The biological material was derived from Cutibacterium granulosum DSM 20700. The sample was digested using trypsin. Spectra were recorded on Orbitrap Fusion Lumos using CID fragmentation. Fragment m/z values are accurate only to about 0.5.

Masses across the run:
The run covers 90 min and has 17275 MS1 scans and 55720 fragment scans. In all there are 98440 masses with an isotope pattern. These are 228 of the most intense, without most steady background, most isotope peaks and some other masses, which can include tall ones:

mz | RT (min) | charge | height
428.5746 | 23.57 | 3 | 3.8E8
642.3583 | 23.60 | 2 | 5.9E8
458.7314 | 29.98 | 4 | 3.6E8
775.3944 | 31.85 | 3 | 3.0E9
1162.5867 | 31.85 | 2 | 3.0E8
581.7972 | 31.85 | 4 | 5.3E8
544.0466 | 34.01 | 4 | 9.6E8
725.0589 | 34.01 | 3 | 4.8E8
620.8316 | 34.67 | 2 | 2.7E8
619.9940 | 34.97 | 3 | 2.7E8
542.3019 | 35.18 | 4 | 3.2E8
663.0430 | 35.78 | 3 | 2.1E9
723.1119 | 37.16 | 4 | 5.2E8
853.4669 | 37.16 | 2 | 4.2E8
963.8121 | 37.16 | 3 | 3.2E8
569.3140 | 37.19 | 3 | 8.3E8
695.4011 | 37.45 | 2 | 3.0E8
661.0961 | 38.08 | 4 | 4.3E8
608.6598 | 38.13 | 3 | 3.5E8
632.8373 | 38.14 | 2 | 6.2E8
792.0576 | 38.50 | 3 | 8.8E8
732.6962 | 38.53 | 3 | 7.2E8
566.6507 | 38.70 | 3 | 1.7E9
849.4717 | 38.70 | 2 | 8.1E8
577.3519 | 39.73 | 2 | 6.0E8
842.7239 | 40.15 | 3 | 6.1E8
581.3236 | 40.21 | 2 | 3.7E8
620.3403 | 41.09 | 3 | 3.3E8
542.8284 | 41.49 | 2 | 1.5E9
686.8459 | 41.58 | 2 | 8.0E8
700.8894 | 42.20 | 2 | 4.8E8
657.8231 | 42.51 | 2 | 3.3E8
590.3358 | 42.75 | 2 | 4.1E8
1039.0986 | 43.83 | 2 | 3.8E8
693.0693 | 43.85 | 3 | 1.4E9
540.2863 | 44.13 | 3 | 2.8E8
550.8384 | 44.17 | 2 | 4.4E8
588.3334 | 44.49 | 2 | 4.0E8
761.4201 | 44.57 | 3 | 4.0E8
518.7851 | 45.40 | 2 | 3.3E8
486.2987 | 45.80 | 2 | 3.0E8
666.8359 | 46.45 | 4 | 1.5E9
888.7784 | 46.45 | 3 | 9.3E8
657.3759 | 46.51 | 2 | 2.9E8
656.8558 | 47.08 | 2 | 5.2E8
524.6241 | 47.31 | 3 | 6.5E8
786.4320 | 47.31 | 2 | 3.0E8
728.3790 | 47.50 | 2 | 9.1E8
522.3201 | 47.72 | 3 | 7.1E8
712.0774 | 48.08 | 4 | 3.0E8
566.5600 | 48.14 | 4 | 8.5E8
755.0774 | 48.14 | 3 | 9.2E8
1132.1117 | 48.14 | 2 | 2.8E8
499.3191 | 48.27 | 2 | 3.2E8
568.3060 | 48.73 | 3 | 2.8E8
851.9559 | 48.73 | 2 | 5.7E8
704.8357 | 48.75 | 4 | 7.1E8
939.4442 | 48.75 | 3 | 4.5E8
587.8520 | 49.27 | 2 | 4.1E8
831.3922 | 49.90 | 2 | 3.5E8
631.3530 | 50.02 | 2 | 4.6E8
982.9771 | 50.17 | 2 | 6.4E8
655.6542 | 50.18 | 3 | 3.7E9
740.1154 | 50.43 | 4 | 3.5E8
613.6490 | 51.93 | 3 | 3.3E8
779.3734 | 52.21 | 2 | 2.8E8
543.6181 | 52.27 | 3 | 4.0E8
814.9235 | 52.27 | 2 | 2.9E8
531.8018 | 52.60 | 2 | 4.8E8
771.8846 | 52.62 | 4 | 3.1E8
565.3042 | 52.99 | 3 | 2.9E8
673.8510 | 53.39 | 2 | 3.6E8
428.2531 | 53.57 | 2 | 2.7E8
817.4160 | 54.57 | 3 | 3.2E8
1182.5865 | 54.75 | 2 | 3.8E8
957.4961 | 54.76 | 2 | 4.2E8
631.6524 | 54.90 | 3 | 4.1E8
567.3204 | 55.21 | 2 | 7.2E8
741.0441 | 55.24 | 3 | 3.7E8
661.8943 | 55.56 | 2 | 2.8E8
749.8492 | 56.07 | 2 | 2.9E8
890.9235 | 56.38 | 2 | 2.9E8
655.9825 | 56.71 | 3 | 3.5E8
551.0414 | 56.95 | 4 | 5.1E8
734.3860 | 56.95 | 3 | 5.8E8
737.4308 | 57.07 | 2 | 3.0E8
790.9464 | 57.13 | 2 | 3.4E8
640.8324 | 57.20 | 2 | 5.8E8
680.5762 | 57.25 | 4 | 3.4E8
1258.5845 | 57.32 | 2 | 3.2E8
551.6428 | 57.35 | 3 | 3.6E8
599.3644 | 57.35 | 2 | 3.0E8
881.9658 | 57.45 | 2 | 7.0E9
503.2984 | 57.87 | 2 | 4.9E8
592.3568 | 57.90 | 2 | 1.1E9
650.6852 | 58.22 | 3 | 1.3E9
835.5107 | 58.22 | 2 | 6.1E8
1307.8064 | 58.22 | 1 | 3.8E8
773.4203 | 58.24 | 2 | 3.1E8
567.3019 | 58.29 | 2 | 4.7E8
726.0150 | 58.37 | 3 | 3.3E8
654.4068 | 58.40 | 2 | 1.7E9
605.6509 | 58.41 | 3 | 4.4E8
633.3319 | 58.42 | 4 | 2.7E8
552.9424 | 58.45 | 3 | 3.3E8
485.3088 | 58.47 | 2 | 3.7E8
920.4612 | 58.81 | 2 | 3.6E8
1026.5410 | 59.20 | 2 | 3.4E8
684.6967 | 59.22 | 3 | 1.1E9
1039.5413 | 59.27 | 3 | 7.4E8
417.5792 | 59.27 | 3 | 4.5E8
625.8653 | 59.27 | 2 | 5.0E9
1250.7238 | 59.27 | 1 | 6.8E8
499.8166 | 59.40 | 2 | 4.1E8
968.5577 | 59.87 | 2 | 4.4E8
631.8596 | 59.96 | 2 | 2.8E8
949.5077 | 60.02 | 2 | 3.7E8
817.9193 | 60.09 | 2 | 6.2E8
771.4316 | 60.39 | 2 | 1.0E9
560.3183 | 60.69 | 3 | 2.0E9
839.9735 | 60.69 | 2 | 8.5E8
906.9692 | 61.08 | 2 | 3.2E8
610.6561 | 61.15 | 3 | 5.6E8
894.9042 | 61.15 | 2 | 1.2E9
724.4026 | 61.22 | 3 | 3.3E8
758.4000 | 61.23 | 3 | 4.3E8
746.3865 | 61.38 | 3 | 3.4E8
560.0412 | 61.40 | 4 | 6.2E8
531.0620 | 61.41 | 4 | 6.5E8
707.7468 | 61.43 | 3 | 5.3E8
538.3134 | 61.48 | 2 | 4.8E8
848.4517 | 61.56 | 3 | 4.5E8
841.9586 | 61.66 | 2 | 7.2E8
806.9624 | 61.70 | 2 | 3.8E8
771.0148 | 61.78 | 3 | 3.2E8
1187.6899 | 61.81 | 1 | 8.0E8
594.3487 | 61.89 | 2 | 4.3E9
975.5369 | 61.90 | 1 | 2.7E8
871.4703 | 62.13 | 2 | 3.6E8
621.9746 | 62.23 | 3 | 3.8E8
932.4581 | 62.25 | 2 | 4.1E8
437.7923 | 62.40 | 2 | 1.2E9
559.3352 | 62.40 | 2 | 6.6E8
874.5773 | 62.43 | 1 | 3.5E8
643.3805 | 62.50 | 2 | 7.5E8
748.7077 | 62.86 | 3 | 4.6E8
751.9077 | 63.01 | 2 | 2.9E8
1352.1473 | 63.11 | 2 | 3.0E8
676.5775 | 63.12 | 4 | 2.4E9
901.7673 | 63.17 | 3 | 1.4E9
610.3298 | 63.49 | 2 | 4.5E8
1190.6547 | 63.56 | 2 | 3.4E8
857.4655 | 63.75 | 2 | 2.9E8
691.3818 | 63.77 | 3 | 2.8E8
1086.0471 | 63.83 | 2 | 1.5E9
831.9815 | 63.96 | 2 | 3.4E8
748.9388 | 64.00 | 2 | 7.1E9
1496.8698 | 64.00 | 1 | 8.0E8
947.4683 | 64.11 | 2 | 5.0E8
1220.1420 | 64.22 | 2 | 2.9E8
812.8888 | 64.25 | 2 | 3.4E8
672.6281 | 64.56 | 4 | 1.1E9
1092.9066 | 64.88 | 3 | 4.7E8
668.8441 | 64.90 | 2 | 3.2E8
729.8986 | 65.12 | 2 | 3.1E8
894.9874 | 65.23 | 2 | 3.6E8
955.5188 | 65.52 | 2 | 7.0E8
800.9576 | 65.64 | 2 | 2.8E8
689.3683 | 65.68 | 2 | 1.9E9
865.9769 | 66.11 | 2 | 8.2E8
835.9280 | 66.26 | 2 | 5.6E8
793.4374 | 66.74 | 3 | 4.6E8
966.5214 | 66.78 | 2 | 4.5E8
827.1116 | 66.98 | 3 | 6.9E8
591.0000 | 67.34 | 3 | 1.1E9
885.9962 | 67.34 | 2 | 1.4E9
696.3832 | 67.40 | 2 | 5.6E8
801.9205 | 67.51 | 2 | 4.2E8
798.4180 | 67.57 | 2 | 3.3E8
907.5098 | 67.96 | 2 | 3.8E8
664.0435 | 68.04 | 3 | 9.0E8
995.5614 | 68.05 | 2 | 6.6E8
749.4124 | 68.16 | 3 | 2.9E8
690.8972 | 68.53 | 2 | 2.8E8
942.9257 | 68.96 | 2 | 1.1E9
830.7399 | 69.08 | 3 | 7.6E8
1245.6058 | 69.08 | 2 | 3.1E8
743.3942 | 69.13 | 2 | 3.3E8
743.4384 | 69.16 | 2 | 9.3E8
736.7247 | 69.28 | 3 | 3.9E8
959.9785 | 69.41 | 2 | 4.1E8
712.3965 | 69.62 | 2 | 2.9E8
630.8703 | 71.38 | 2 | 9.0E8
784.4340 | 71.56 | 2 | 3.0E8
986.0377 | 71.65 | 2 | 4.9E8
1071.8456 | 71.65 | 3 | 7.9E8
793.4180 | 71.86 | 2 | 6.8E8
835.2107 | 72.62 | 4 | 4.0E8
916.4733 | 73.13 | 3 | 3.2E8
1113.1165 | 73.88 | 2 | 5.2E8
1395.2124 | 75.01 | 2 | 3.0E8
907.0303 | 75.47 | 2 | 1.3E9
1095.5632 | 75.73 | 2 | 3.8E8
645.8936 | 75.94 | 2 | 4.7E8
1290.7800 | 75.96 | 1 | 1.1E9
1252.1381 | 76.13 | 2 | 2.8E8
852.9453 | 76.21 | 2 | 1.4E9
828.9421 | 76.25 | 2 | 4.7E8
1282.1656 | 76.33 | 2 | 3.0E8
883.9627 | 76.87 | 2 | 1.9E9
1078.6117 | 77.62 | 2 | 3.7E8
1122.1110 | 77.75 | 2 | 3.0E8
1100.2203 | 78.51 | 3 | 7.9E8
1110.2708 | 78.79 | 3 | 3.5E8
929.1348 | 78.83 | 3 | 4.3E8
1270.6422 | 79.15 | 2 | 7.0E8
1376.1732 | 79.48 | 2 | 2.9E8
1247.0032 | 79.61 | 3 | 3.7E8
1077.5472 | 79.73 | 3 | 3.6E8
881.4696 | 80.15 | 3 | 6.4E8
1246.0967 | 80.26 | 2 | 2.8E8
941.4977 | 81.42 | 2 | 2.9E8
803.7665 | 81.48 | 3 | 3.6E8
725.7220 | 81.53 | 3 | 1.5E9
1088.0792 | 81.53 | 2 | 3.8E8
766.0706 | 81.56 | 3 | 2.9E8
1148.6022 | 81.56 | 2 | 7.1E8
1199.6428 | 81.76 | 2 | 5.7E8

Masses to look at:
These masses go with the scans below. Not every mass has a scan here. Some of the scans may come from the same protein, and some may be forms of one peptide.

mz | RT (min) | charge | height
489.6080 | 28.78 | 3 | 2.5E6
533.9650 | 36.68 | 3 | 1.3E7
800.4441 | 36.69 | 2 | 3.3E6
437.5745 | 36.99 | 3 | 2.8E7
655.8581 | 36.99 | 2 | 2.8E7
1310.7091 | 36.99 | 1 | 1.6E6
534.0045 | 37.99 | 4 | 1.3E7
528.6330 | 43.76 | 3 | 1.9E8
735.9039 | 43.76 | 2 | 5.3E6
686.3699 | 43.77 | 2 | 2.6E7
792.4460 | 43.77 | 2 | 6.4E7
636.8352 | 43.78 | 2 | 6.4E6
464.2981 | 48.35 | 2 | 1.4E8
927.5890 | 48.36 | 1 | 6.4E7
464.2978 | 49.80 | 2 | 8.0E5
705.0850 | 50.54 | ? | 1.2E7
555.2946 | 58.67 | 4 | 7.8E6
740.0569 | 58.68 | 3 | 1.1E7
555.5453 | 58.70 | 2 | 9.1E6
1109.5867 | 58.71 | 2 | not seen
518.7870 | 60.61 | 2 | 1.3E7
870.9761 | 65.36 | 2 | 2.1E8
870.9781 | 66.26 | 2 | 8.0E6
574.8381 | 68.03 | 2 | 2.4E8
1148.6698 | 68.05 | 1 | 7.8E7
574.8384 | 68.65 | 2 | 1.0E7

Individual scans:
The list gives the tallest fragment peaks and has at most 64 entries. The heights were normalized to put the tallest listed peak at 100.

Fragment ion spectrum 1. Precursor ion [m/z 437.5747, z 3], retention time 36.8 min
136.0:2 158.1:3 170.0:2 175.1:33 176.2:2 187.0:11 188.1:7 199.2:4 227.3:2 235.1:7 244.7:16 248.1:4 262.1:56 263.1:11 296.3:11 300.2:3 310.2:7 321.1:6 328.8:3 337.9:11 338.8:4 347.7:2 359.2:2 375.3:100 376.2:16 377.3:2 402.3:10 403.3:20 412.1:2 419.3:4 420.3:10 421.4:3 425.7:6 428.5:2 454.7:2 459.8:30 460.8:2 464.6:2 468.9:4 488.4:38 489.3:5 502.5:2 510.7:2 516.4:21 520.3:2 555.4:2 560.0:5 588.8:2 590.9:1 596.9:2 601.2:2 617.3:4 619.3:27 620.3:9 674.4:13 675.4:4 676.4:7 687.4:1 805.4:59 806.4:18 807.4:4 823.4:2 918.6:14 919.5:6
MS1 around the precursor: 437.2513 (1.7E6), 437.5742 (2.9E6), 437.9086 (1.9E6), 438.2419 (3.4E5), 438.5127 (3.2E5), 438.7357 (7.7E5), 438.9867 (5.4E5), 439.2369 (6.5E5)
What each peak is:
* 158.1 = y1-NH3+
* 175.1 = y1+
* 187.0 = b2+
* 244.7 = y4++
* 262.1 = y2+
* 300.2 = b3+
* 310.2 = b6-H2O++
* 328.8 = y6-H2O++
* 337.9 = y6++ or y9+++
* 375.3 = y3+
* 376.2 = y3+ M+1
* 403.3 = b8-H2O++
* 459.8 = b9-H2O++
* 468.9 = b9++
* 488.4 = y4+
* 489.3 = y4+ M+1
* 516.4 = b10-H2O++
* 617.3 = y5+
* 619.3 = b6-H2O+
* 620.3 = b6-H2O+ M+1
* 674.4 = y6+
* 675.4 = y6+ M+1
* 676.4 = b7-H2O+
* 823.4 = b8+
* 918.6 = b9-H2O+
* 919.5 = b9-H2O+ M+1
Proposed peptide: EGIHTVGELISR
P(correct): 99%
Not ruled out: none close

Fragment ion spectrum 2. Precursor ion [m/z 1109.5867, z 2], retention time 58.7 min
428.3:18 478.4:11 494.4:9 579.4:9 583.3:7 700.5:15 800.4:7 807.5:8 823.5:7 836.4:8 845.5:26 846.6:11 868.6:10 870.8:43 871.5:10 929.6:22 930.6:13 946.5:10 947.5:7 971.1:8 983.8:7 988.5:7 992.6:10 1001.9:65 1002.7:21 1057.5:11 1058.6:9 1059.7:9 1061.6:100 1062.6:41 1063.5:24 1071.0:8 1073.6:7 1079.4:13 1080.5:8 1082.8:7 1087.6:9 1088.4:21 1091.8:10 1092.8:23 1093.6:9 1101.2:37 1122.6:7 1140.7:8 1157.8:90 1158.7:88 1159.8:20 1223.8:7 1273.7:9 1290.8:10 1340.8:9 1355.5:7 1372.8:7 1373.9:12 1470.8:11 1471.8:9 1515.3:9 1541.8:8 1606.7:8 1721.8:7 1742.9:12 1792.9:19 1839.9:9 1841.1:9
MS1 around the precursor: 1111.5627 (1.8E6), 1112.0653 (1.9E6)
What each peak is:
* 579.4 = y10++
* 700.5 = y6+
* 870.8 = y15++
* 929.6 = y8+ or b8-NH3+
* 946.5 = b8+
* 947.5 = b8+ M+1
* 1001.9 = y17++
* 1061.6 = b9+
* 1062.6 = b9+ M+1
* 1140.7 = y10-NH3+
* 1157.8 = y10+
* 1372.8 = b12-H2O+
* 1373.9 = b12-NH3+
* 1470.8 = y13+
* 1471.8 = y13+ M+1
Proposed peptide: TDFDRLVVDVETKPSMLPR
P(correct): 90%
Not ruled out: none close

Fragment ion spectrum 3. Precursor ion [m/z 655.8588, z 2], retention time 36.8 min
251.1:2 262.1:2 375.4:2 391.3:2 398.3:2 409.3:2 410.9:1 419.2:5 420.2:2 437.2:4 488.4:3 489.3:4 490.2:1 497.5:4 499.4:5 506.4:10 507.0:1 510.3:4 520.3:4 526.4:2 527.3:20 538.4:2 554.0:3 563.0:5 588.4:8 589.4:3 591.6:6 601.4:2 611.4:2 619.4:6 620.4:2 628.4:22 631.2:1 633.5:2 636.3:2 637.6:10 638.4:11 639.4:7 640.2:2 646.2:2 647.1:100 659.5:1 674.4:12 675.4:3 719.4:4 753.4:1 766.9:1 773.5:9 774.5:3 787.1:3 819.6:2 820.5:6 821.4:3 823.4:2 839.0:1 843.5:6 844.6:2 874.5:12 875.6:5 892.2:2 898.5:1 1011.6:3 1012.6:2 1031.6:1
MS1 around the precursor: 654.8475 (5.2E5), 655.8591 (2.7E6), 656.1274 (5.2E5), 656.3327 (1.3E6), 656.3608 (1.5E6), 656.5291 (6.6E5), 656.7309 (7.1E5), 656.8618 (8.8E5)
The same neutral mass as scan 1, in a different charge state and at about the same time. The peaks in common include that scan's y2+, y4+ and y6+.
What each peak is:
* 262.1 = y2+
* 409.3 = a4+
* 419.2 = b4-H2O+
* 420.2 = b4-H2O+ M+1
* 437.2 = b4+
* 488.4 = y4+
* 506.4 = y9++
* 510.3 = a5+
* 520.3 = b5-H2O+
* 563.0 = y10++
* 619.4 = b6-H2O+
* 620.4 = b6-H2O+ M+1
* 647.1 = precursor-H2O++
* 674.4 = y6+
* 675.4 = y6+ M+1
* 773.5 = y7+
* 774.5 = y7+ M+1
* 874.5 = y8+
* 875.6 = y8+ M+1
* 1011.6 = y9+
* 1012.6 = y9+ M+1
Proposed peptide: EGIHTVGELISR
P(correct): 99%
Not ruled out: none close

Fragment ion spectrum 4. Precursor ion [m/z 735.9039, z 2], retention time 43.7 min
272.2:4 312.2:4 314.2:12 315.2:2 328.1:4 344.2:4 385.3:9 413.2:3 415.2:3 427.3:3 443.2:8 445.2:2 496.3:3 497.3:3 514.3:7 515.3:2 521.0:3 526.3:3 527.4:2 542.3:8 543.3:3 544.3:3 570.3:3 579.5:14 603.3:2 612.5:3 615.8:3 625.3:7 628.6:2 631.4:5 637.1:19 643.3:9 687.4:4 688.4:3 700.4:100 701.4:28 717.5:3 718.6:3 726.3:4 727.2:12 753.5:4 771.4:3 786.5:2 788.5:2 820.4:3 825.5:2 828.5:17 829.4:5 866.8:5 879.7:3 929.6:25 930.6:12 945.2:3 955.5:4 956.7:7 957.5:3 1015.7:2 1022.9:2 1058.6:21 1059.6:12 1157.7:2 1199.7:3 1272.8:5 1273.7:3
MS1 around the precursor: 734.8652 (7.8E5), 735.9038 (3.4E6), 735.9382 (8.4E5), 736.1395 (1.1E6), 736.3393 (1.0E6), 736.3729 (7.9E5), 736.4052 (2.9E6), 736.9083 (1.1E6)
Compared with scan 2, the neutral mass is about 747.37 Da lighter. Shared peaks include scan 2's y6+, y10+ and y10++. Shifted by that mass: that scan's b9+ to 314.2 (b3+ here).
What each peak is:
* 272.2 = y2+
* 314.2 = b3+
* 385.3 = y3+
* 413.2 = b4+
* 514.3 = a5+
* 542.3 = b5+
* 543.3 = b5+ M+1
* 579.5 = y10++
* 603.3 = y5+
* 625.3 = b6-H2O+
* 637.1 = y11++
* 643.3 = b6+
* 700.4 = y6+
* 701.4 = y6+ M+1
* 727.2 = precursor-H2O++
* 753.5 = b7-H2O+
* 771.4 = b7+
* 828.5 = y7+
* 829.4 = y7+ M+1
* 929.6 = y8+
* 930.6 = y8+ M+1
* 955.5 = b9+
* 1058.6 = y9+
* 1059.6 = y9+ M+1
* 1157.7 = y10+
* 1199.7 = b11+
* 1272.8 = y11+
* 1273.7 = y11+ M+1
Proposed peptide: VVDVETKPSMLPR
P(correct): 99%
Not ruled out: none close

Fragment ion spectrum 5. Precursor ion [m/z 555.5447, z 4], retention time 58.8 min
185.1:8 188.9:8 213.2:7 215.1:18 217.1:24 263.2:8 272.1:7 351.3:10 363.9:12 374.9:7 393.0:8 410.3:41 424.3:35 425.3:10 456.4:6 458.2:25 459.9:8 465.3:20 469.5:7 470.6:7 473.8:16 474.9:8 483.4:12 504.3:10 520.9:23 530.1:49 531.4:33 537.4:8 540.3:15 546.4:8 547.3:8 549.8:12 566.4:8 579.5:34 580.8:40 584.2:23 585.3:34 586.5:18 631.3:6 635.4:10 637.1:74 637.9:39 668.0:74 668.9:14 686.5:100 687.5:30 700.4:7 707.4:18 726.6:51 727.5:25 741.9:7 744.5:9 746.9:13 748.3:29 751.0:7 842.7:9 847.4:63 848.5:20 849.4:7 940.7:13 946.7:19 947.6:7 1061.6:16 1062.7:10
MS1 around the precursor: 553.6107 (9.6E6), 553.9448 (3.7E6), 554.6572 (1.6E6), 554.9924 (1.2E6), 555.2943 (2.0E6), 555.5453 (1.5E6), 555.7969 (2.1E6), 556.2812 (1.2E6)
What each peak is:
* 188.9 = a2+
* 217.1 = b2+
* 272.1 = y2+
* 374.9 = b6++
* 424.3 = b7++
* 458.2 = y12+++
* 473.8 = b8++
* 520.9 = y9-H2O++
* 530.1 = y9++
* 531.4 = b9++
* 579.5 = y10++
* 580.8 = b10++ or y15+++
* 635.4 = b5+
* 637.1 = y11++
* 668.0 = y17+++
* 686.5 = y12++
* 700.4 = y6+
* 748.3 = b6+
* 751.0 = b13-H2O++
* 847.4 = b7+
* 848.5 = b7+ M+1
* 946.7 = b8+
* 947.6 = b8+ M+1
* 1061.6 = b9+
* 1062.7 = b9+ M+1
Proposed peptide: TDFDRLVVDVETKPSMLPR via the M+1 peak
P(correct): 99%
Not ruled out: none close

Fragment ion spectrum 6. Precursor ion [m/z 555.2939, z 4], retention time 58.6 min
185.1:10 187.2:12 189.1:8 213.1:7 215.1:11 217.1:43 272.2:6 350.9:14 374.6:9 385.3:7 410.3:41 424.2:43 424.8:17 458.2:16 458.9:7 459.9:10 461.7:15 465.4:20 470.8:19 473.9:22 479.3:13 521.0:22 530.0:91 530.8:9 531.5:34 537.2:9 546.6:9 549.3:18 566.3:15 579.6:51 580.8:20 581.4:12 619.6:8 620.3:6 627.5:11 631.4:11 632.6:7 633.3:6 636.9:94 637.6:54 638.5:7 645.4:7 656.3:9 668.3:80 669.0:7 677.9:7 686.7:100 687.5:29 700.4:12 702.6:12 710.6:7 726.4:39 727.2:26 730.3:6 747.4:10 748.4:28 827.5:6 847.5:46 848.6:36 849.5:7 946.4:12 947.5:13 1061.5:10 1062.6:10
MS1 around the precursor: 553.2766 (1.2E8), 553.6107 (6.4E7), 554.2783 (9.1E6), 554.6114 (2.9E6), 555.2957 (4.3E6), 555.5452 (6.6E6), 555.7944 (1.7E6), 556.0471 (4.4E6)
Same neutral mass as scan 2, at another charge and at about the same time. Recurring here: that scan's b8+, b9+, y6+ and y10++.
What each peak is:
* 189.1 = a2+
* 217.1 = b2+
* 272.2 = y2+
* 350.9 = y6++
* 374.6 = b6++
* 385.3 = y3+
* 424.2 = b7++
* 458.2 = y12+++
* 473.9 = b8++
* 479.3 = b4+
* 521.0 = y9-H2O++
* 530.0 = y9++
* 531.5 = b9++
* 579.6 = y10++
* 636.9 = y11++
* 645.4 = b11++
* 668.3 = y17+++
* 686.7 = y12++
* 700.4 = y6+
* 730.3 = b6-H2O+
* 748.4 = b6+
* 847.5 = b7+
* 946.4 = b8+
* 1061.5 = b9+
Proposed peptide: TDFDRLVVDVETKPSMLPR
P(correct): 99%
Not ruled out: none close

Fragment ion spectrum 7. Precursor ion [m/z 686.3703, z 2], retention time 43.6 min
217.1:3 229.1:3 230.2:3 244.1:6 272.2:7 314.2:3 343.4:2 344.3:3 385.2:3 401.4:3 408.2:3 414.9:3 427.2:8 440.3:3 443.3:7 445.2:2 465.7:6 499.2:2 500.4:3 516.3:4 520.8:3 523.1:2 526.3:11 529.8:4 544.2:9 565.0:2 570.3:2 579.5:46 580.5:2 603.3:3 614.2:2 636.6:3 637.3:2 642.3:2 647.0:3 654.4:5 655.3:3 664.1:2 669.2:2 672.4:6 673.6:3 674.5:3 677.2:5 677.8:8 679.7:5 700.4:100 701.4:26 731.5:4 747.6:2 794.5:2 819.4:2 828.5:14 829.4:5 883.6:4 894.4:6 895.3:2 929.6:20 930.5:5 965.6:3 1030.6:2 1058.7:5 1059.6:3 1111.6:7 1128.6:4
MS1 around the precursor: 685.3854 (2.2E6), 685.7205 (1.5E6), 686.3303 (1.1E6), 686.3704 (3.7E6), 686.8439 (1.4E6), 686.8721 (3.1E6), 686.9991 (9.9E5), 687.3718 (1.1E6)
Compared with scan 4, this peptide measures about 99.07 Da lighter. The two peak together, so the shorter may have broken off the longer in the ion source. Recurring here: scan 4's y2+, y5+, y6+, y7+, y8+, y9+ and y10++. Moved by the same mass: that scan's b4+ to 314.2 (b3+ here), b5+ to 443.3 (b4+ here), b6+ to 544.2 (b5+ here), b7+ to 672.4 (b6+ here).
What each peak is:
* 272.2 = y2+
* 314.2 = b3+
* 443.3 = b4+
* 526.3 = b5-H2O+
* 529.8 = y9++
* 544.2 = b5+
* 579.5 = y10++
* 603.3 = y5+
* 654.4 = b6-H2O+
* 672.4 = b6+
* 673.6 = b6+ M+1
* 700.4 = y6+
* 701.4 = y6+ M+1
* 828.5 = y7+
* 829.4 = y7+ M+1
* 929.6 = y8+
* 930.5 = y8+ M+1
* 1058.7 = y9+
* 1059.6 = y9+ M+1
Proposed peptide: VDVETKPSMLPR
P(correct): 99%
Not ruled out: none close

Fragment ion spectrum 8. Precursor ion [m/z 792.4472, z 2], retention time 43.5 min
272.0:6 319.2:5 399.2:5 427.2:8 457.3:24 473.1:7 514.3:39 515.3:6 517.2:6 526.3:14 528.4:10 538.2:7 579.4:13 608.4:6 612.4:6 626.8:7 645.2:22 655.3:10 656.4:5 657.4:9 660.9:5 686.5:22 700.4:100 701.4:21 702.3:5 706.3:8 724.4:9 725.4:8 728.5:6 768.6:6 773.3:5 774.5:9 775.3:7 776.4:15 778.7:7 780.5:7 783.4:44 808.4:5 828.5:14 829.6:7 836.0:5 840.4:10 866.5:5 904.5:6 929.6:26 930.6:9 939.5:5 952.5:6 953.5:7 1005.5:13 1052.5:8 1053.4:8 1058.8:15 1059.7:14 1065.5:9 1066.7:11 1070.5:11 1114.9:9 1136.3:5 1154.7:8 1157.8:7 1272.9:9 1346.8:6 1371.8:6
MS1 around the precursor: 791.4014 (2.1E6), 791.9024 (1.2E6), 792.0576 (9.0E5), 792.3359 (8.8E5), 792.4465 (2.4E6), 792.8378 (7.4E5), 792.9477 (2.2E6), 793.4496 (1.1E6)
Compared with scan 4, this peptide measures about 113.09 Da heavier. The two peak together, so the shorter may have broken off the longer in the ion source. Recurring here: that scan's y2+, y6+, y7+, y8+, y9+, y10+, y10++ and y11+. Shifted by that mass: scan 4's b3+ to 427.2 (b4+ here), b4+ to 526.3 (b5+ here), b5+ to 655.3 (b6+ here).
What each peak is:
* 272.0 = y2+
* 399.2 = a4+
* 427.2 = b4+
* 526.3 = b5+
* 579.4 = y10++
* 655.3 = b6+
* 656.4 = b6+ M+1
* 686.5 = y12++
* 700.4 = y6+
* 701.4 = y6+ M+1
* 728.5 = a7+
* 783.4 = precursor-H2O++
* 828.5 = y7+
* 829.6 = y7+ M+1
* 866.5 = b8-H2O+
* 929.6 = y8+
* 930.6 = y8+ M+1
* 1058.8 = y9+
* 1157.8 = y10+
* 1272.9 = y11+
* 1371.8 = y12+
Proposed peptide: LVVDVETKPSMLPR
P(correct): 99%
Not ruled out: none close

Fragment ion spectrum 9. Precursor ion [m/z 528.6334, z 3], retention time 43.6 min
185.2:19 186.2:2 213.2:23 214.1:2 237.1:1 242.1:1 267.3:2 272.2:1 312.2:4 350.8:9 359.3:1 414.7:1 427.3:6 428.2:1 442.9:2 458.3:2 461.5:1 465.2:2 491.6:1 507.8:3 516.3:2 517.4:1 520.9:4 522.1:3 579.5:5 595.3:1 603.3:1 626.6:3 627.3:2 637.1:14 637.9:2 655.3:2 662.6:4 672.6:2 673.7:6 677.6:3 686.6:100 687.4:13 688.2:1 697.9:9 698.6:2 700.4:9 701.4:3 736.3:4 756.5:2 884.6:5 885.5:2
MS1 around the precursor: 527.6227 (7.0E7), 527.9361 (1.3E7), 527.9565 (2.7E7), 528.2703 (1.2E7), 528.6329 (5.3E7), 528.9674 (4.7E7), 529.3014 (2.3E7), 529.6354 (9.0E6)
Same neutral mass as scan 8, in a different charge state and at about the same time. The peaks in common include scan 8's b4+, b6+, y6+, y10++ and y12++.
What each peak is:
* 185.2 = a2+
* 213.2 = b2+
* 312.2 = b3+
* 350.8 = y6++
* 427.3 = b4+
* 428.2 = b4+ M+1
* 442.9 = b8++
* 465.2 = y8++
* 520.9 = y9-H2O++
* 579.5 = y10++
* 637.1 = y11++
* 655.3 = b6+
* 686.6 = y12++
* 700.4 = y6+
* 701.4 = y6+ M+1
* 884.6 = b8+
* 885.5 = b8+ M+1
Proposed peptide: LVVDVETKPSMLPR
P(correct): 99%
Not ruled out: none close

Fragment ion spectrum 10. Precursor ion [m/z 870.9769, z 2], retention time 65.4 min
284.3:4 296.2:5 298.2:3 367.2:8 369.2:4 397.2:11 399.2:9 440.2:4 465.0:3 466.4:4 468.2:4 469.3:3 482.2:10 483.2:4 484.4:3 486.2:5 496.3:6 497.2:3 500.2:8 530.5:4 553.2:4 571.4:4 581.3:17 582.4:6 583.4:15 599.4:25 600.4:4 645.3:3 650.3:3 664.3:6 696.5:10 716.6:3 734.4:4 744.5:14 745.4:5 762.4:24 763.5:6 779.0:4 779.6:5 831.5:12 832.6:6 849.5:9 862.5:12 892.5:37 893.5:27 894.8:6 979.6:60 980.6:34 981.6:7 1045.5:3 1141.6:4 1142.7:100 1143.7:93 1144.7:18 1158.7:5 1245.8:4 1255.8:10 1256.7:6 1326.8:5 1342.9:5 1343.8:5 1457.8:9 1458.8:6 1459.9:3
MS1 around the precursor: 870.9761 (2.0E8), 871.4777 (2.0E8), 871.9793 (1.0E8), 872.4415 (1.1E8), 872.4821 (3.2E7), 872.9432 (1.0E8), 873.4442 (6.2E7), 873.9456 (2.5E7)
What each peak is:
* 284.3 = b3+
* 397.2 = y3+
* 399.2 = b4+
* 486.2 = b5+
* 496.3 = y4+
* 571.4 = a6+
* 581.3 = b6-H2O+
* 583.4 = y5+
* 599.4 = b6+
* 600.4 = b6+ M+1
* 696.5 = y6+
* 734.4 = a7+
* 744.5 = b7-H2O+
* 762.4 = b7+
* 763.5 = b7+ M+1
* 779.0 = y14++
* 831.5 = b8-H2O+
* 832.6 = b8-H2O+ M+1
* 849.5 = b8+
* 892.5 = y8+
* 893.5 = y8+ M+1
* 979.6 = y9+
* 980.6 = y9+ M+1
* 1045.5 = b10+
* 1142.7 = y10+
* 1158.7 = b11+
* 1245.8 = b12+
* 1255.8 = y11+
* 1256.7 = y11+ M+1
* 1326.8 = b13-H2O+
* 1342.9 = y12+
* 1343.8 = y12+ M+1
* 1457.8 = y13+
* 1458.8 = y13+ M+1
Proposed peptide: LAVDSIYSPVLSVSYK
P(correct): 99%
Not ruled out: none close

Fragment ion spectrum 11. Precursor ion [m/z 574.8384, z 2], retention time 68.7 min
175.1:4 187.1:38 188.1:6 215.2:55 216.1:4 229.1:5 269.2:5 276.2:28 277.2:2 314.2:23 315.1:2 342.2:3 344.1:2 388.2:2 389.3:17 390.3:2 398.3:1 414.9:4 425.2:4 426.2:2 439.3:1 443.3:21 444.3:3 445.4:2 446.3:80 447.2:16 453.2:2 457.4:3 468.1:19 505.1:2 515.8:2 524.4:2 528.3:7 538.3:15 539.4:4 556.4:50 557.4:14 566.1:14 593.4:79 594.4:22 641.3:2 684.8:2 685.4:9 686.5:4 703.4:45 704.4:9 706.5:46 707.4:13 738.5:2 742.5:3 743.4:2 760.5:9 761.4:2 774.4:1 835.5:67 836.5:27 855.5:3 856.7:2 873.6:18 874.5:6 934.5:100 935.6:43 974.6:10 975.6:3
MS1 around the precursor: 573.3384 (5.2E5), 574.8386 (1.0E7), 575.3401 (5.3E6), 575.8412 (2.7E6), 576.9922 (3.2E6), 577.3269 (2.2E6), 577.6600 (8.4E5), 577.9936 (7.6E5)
What each peak is:
* 175.1 = y1+
* 187.1 = a2+
* 215.2 = b2+
* 276.2 = y2+
* 314.2 = b3+
* 389.3 = y3+
* 390.3 = y3+ M+1
* 425.2 = b4-H2O+
* 443.3 = b4+
* 444.3 = b4+ M+1
* 446.3 = y4+
* 447.2 = y4+ M+1
* 468.1 = y8++
* 528.3 = a5+
* 538.3 = b5-H2O+
* 556.4 = b5+
* 557.4 = b5+ M+1
* 566.1 = precursor-H2O++
* 593.4 = y5+
* 594.4 = y5+ M+1
* 685.4 = b6-H2O+
* 686.5 = b6-H2O+ M+1
* 703.4 = b6+
* 704.4 = b6+ M+1
* 706.5 = y6+
* 707.4 = y6+ M+1
* 742.5 = b7-H2O+
* 760.5 = b7+
* 761.4 = b7+ M+1
* 835.5 = y7+
* 836.5 = y7+ M+1
* 855.5 = b8-H2O+
* 873.6 = b8+
* 874.5 = b8+ M+1
* 934.5 = y8+
* 935.6 = y8+ M+1
* 974.6 = b9+
* 975.6 = b9+ M+1
Proposed peptide: TLVELFGLTR
P(correct): 99%
Not ruled out: none close

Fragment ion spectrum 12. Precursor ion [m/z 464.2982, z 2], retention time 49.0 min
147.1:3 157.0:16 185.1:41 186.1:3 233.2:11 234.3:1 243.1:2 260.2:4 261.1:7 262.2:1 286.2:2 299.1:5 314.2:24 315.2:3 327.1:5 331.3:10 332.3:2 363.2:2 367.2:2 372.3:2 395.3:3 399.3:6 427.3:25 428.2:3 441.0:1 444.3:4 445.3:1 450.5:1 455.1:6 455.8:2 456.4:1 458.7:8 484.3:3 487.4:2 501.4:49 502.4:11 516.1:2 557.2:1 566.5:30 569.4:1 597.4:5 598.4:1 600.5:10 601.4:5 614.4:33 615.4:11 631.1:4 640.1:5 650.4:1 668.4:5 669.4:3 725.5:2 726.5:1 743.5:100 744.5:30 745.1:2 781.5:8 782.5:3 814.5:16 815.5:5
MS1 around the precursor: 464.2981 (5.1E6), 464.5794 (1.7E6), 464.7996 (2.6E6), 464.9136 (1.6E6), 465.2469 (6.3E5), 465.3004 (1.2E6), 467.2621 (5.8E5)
What each peak is:
* 147.1 = y1+
* 157.0 = a2+
* 185.1 = b2+
* 260.2 = y2+
* 314.2 = b3+
* 331.3 = y3+
* 372.3 = y7++
* 427.3 = b4+
* 428.2 = b4+ M+1
* 444.3 = y4+
* 445.3 = y4+ M+1
* 501.4 = y5+
* 502.4 = y5+ M+1
* 614.4 = y6+
* 615.4 = y6+ M+1
* 668.4 = b7+
* 669.4 = b7+ M+1
* 743.5 = y7+
* 744.5 = y7+ M+1
* 781.5 = b8+
* 782.5 = b8+ M+1
* 814.5 = y8+
* 815.5 = y8+ M+1
Proposed peptide: LAELGLALK
P(correct): 99%
Not ruled out: none close

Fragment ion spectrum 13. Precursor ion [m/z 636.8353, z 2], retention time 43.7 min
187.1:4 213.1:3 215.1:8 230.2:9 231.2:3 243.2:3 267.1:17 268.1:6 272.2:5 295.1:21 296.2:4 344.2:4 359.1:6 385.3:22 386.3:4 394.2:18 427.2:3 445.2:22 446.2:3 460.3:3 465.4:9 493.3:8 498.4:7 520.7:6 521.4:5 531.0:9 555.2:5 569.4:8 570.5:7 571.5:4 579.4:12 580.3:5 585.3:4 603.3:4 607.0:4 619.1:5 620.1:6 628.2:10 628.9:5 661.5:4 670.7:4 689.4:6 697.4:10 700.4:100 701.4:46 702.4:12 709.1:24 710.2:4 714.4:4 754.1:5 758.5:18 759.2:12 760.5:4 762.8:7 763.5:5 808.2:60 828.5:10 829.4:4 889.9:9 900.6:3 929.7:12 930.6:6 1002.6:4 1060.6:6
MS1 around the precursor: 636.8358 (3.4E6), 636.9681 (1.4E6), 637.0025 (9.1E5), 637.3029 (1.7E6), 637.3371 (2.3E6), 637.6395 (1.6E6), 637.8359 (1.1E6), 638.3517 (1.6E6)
Compared with scan 7, this peptide measures about 99.07 Da lighter. Recurring here: scan 7's y2+, y5+, y6+, y7+, y8+ and y10++. Moved by the same mass: scan 7's b3+ to 215.1 (b2+ here), b4+ to 344.2 (b3+ here), b5+ to 445.2 (b4+ here).
What each peak is:
* 187.1 = a2+
* 215.1 = b2+
* 272.2 = y2+
* 344.2 = b3+
* 385.3 = y3+
* 386.3 = y3+ M+1
* 427.2 = b4-H2O+
* 445.2 = b4+
* 446.2 = b4+ M+1
* 465.4 = y8++
* 498.4 = y4-H2O+
* 555.2 = b5-H2O+
* 579.4 = y10++
* 585.3 = y5-H2O+
* 603.3 = y5+
* 628.2 = precursor-H2O++
* 700.4 = y6+
* 701.4 = y6+ M+1
* 828.5 = y7+
* 829.4 = y7+ M+1
* 929.7 = y8+
* 930.6 = y8+ M+1
Proposed peptide: DVETKPSMLPR
P(correct): 99%
Not ruled out: none close

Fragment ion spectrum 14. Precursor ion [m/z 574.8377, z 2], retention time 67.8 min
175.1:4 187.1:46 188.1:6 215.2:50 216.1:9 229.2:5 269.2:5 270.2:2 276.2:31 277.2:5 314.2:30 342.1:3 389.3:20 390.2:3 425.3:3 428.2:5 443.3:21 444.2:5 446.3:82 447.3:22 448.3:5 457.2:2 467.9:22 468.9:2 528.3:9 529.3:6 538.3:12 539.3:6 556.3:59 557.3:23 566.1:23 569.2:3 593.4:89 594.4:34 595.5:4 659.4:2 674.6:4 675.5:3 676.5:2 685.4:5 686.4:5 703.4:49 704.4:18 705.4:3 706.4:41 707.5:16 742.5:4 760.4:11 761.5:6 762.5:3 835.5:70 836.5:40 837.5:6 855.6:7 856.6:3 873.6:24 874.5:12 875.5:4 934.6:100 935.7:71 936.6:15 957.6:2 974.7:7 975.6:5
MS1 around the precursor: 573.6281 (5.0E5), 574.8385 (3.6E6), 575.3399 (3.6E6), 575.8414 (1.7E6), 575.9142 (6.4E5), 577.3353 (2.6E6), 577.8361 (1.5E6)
Same precursor as scan 11. The peaks in common include that scan's y2+, y3+, y4+, y5+, y6+, y7+, y8+ and y8++.
What each peak is:
* 175.1 = y1+
* 187.1 = a2+
* 215.2 = b2+
* 276.2 = y2+
* 314.2 = b3+
* 389.3 = y3+
* 390.2 = y3+ M+1
* 425.3 = b4-H2O+
* 443.3 = b4+
* 444.2 = b4+ M+1
* 446.3 = y4+
* 447.3 = y4+ M+1
* 467.9 = y8++
* 528.3 = a5+
* 538.3 = b5-H2O+
* 539.3 = b5-H2O+ M+1
* 556.3 = b5+
* 557.3 = b5+ M+1
* 566.1 = precursor-H2O++
* 593.4 = y5+
* 594.4 = y5+ M+1
* 685.4 = b6-H2O+
* 703.4 = b6+
* 704.4 = b6+ M+1
* 706.4 = y6+
* 707.5 = y6+ M+1
* 742.5 = b7-H2O+
* 760.4 = b7+
* 761.5 = b7+ M+1
* 835.5 = y7+
* 836.5 = y7+ M+1
* 855.6 = b8-H2O+
* 856.6 = b8-H2O+ M+1
* 873.6 = b8+
* 874.5 = b8+ M+1
* 934.6 = y8+
* 935.7 = y8+ M+1
* 974.7 = b9+
* 975.6 = b9+ M+1
Proposed peptide: TLVELFGLTR
P(correct): 99%
Not ruled out: none close

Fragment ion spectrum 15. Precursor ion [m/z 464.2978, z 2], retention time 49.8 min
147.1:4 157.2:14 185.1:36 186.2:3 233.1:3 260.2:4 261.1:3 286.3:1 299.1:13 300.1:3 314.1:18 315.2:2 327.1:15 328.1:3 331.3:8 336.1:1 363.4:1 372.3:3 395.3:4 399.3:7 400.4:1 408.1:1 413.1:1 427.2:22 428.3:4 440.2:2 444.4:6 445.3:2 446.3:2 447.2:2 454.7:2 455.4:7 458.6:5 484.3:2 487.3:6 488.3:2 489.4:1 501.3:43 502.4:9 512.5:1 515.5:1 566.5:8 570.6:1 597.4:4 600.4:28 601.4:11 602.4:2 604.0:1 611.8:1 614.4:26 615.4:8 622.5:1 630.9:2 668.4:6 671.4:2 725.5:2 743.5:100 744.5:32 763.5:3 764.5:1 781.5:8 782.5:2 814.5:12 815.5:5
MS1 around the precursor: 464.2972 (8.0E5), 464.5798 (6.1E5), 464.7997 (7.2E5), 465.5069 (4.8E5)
Same precursor as scan 12. Shared peaks include scan 12's y2+, y3+, y4+, y5+, y6+, y7+, y7++ and y8+.
What each peak is:
* 147.1 = y1+
* 157.2 = a2+
* 185.1 = b2+
* 260.2 = y2+
* 314.1 = b3+
* 331.3 = y3+
* 372.3 = y7++
* 427.2 = b4+
* 428.3 = b4+ M+1
* 444.4 = y4+
* 445.3 = y4+ M+1
* 455.4 = precursor-H2O++
* 484.3 = b5+
* 501.3 = y5+
* 502.4 = y5+ M+1
* 614.4 = y6+
* 615.4 = y6+ M+1
* 668.4 = b7+
* 725.5 = y7-H2O+
* 743.5 = y7+
* 744.5 = y7+ M+1
* 763.5 = b8-H2O+
* 764.5 = b8-H2O+ M+1
* 781.5 = b8+
* 782.5 = b8+ M+1
* 814.5 = y8+
* 815.5 = y8+ M+1
Proposed peptide: LAELGLALK
P(correct): 99%
Not ruled out: none close

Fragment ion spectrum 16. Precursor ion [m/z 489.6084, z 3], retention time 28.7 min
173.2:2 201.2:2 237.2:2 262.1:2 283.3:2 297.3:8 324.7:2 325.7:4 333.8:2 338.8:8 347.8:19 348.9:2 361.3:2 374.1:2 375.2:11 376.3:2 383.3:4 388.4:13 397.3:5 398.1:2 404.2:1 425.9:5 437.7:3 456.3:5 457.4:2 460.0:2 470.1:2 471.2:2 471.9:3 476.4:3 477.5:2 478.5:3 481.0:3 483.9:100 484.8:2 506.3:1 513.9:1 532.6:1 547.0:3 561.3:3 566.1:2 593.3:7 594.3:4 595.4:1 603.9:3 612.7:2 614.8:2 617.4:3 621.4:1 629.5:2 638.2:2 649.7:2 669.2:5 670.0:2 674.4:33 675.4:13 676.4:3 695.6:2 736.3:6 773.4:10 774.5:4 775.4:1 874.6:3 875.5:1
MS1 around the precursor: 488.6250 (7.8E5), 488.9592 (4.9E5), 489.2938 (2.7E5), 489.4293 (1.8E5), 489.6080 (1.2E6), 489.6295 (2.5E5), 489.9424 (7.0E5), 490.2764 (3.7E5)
Compared with scan 3, the neutral mass is about 156.10 Da heavier. The peaks in common include scan 3's y2+, y6+, y7+ and y8+. Moved by the same mass: scan 3's b4+ to 593.3 (b5+ here).
What each peak is:
* 262.1 = y2+
* 297.3 = b5++
* 347.8 = b6++
* 375.2 = y3+
* 376.3 = y3+ M+1
* 388.4 = b7-H2O++
* 397.3 = b7++
* 456.3 = b4+
* 457.4 = b4+ M+1
* 483.9 = precursor-H2O+++
* 547.0 = b10++
* 593.3 = b5+
* 617.4 = y5+
* 674.4 = y6+
* 675.4 = y6+ M+1
* 773.4 = y7+
* 774.5 = y7+ M+1
* 874.6 = y8+
* 875.5 = y8+ M+1
Proposed peptide: REGIHTVGELISR
P(correct): 99%
Not ruled out: none close

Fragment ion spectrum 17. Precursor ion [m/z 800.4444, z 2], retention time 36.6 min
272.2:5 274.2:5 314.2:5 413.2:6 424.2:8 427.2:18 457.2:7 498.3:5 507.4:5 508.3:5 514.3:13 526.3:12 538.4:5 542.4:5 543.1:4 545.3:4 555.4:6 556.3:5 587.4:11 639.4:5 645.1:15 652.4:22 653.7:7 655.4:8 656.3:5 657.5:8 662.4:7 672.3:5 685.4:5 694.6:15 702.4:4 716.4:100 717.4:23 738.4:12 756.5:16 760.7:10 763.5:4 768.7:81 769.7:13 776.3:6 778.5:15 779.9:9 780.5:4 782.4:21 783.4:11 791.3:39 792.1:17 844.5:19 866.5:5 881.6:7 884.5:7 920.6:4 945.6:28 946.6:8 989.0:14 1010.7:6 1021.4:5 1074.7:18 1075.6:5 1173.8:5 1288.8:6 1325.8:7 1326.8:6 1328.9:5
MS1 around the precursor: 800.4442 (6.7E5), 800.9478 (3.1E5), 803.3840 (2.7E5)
Against scan 8, this peptide measures about 15.99 Da heavier. Recurring here: scan 8's b4+, b5+, b6+ and y2+. Moved by the same mass, divided by the ion's charge: that scan's y6+ to 716.4, y7+ to 844.5, y8+ to 945.6, y9+ to 1074.7, y10++ to 587.4.
What each peak is:
* 272.2 = y2+
* 427.2 = b4+
* 498.3 = a5+
* 508.3 = b5-H2O+
* 514.3 = y4-H2O+
* 526.3 = b5+
* 587.4 = y10++
* 645.1 = y11++
* 655.4 = b6+
* 656.3 = b6+ M+1
* 694.6 = y12++
* 716.4 = y6+
* 717.4 = y6+ M+1
* 738.4 = b7-H2O+
* 756.5 = b7+
* 791.3 = precursor-H2O++
* 844.5 = y7+
* 866.5 = b8-H2O+
* 884.5 = b8+
* 945.6 = y8+
* 946.6 = y8+ M+1
* 1074.7 = y9+
* 1075.6 = y9+ M+1
* 1288.8 = y11+
* 1328.9 = b12+
Proposed peptide: LVVDVETKPSM[+15.9949]LPR
P(correct): 99%
Not ruled out: none close

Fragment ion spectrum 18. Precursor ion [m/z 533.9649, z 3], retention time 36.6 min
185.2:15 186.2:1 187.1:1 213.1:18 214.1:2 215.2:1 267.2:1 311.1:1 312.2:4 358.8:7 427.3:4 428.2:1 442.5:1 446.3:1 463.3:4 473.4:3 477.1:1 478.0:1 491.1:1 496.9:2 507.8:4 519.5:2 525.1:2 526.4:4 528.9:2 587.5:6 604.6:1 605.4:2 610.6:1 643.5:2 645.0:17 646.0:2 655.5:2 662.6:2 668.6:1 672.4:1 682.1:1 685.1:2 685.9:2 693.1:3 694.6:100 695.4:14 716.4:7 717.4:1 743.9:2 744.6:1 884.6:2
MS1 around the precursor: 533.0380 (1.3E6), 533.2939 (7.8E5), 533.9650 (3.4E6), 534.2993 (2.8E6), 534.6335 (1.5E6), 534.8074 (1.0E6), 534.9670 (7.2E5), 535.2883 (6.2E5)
The same neutral mass as scan 17, at another charge and at about the same time. Recurring here: scan 17's b4+, b5+, b8+, y6+, y10++, y11++ and y12++.
What each peak is:
* 185.2 = a2+
* 213.1 = b2+
* 312.2 = b3+
* 427.3 = b4+
* 428.2 = b4+ M+1
* 463.3 = y12+++
* 473.4 = y8++
* 526.4 = b5+
* 528.9 = y9-H2O++
* 587.5 = y10++
* 645.0 = y11++
* 694.6 = y12++
* 716.4 = y6+
* 717.4 = y6+ M+1
* 884.6 = b8+
Proposed peptide: LVVDVETKPSM[+15.9949]LPR
P(correct): 99%
Not ruled out: none close

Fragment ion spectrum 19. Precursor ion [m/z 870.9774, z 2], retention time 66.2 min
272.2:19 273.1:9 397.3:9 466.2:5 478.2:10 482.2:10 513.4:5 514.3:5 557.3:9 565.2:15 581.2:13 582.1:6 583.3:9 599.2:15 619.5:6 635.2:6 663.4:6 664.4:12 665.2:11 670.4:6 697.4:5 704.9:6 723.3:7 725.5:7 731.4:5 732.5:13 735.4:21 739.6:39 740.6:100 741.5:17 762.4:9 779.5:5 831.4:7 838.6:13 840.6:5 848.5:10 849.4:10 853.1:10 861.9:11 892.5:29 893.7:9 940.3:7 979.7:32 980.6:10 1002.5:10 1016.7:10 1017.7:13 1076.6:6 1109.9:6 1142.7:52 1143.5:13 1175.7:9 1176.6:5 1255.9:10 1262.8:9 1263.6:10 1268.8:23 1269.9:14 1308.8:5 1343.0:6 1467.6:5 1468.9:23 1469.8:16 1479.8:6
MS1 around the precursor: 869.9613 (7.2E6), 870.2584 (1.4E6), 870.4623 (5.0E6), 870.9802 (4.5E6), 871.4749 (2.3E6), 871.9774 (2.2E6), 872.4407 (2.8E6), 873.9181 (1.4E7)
The same precursor as scan 10. Shared peaks include that scan's b8+, y3+, y5+, y8+, y9+, y10+, y11+ and y12+.
What each peak is:
* 397.3 = y3+
* 478.2 = y4-H2O+
* 565.2 = y5-H2O+
* 581.2 = b6-H2O+
* 582.1 = b6-H2O+ M+1
* 583.3 = y5+
* 599.2 = b6+
* 619.5 = y11-H2O++
* 762.4 = b7+
* 831.4 = b8-H2O+
* 849.4 = b8+
* 861.9 = precursor-H2O++
* 892.5 = y8+
* 893.7 = y8+ M+1
* 979.7 = y9+
* 980.6 = y9+ M+1
* 1142.7 = y10+
* 1143.5 = y10+ M+1
* 1255.9 = y11+
* 1343.0 = y12+
Proposed peptide: LAVDSIYSPVLSVSYK
P(correct): 90%
Not ruled out: none close

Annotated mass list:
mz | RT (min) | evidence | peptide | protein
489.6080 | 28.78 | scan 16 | REGIHTVGELISR | rpoA
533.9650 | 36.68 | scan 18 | LVVDVETKPSM[+15.9949]LPR | rpoA
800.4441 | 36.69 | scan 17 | LVVDVETKPSM[+15.9949]LPR | rpoA
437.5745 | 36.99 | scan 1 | EGIHTVGELISR | rpoA
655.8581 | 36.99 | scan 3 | EGIHTVGELISR | rpoA
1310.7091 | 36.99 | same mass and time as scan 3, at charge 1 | EGIHTVGELISR | rpoA
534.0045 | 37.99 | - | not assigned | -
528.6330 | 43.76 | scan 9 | LVVDVETKPSMLPR | rpoA
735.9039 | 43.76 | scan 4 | VVDVETKPSMLPR | rpoA
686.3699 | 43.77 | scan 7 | VDVETKPSMLPR | rpoA
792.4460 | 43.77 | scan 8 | LVVDVETKPSMLPR | rpoA
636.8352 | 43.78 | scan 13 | DVETKPSMLPR | rpoA
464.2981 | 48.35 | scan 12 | LAELGLALK | rpoA
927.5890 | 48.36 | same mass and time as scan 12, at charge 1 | LAELGLALK | rpoA
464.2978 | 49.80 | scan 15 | LAELGLALK | rpoA
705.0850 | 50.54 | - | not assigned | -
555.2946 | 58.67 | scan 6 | TDFDRLVVDVETKPSMLPR | rpoA
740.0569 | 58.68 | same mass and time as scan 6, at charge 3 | TDFDRLVVDVETKPSMLPR | rpoA
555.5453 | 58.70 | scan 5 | TDFDRLVVDVETKPSMLPR via the M+1 peak | rpoA
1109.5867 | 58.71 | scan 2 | TDFDRLVVDVETKPSMLPR | rpoA
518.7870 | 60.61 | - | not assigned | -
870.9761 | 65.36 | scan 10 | LAVDSIYSPVLSVSYK | rpoA
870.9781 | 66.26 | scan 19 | LAVDSIYSPVLSVSYK | rpoA
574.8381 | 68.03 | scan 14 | TLVELFGLTR | rpoA
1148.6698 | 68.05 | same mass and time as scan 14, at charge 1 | TLVELFGLTR | rpoA
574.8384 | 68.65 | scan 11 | TLVELFGLTR | rpoA

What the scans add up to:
- Scans 1, 2, 3, 4, 5, 6, 7, 8, 9, 10, 11, 12, 13, 14, 15, 16, 17, 18 and 19: 10 peptides of DNA-directed RNA polymerase subunit alpha (rpoA, A0A9X5R4P3). These scans cover residues 162-177, 187-205, 214-223, 266-278 and 301-309 of its 345 residues.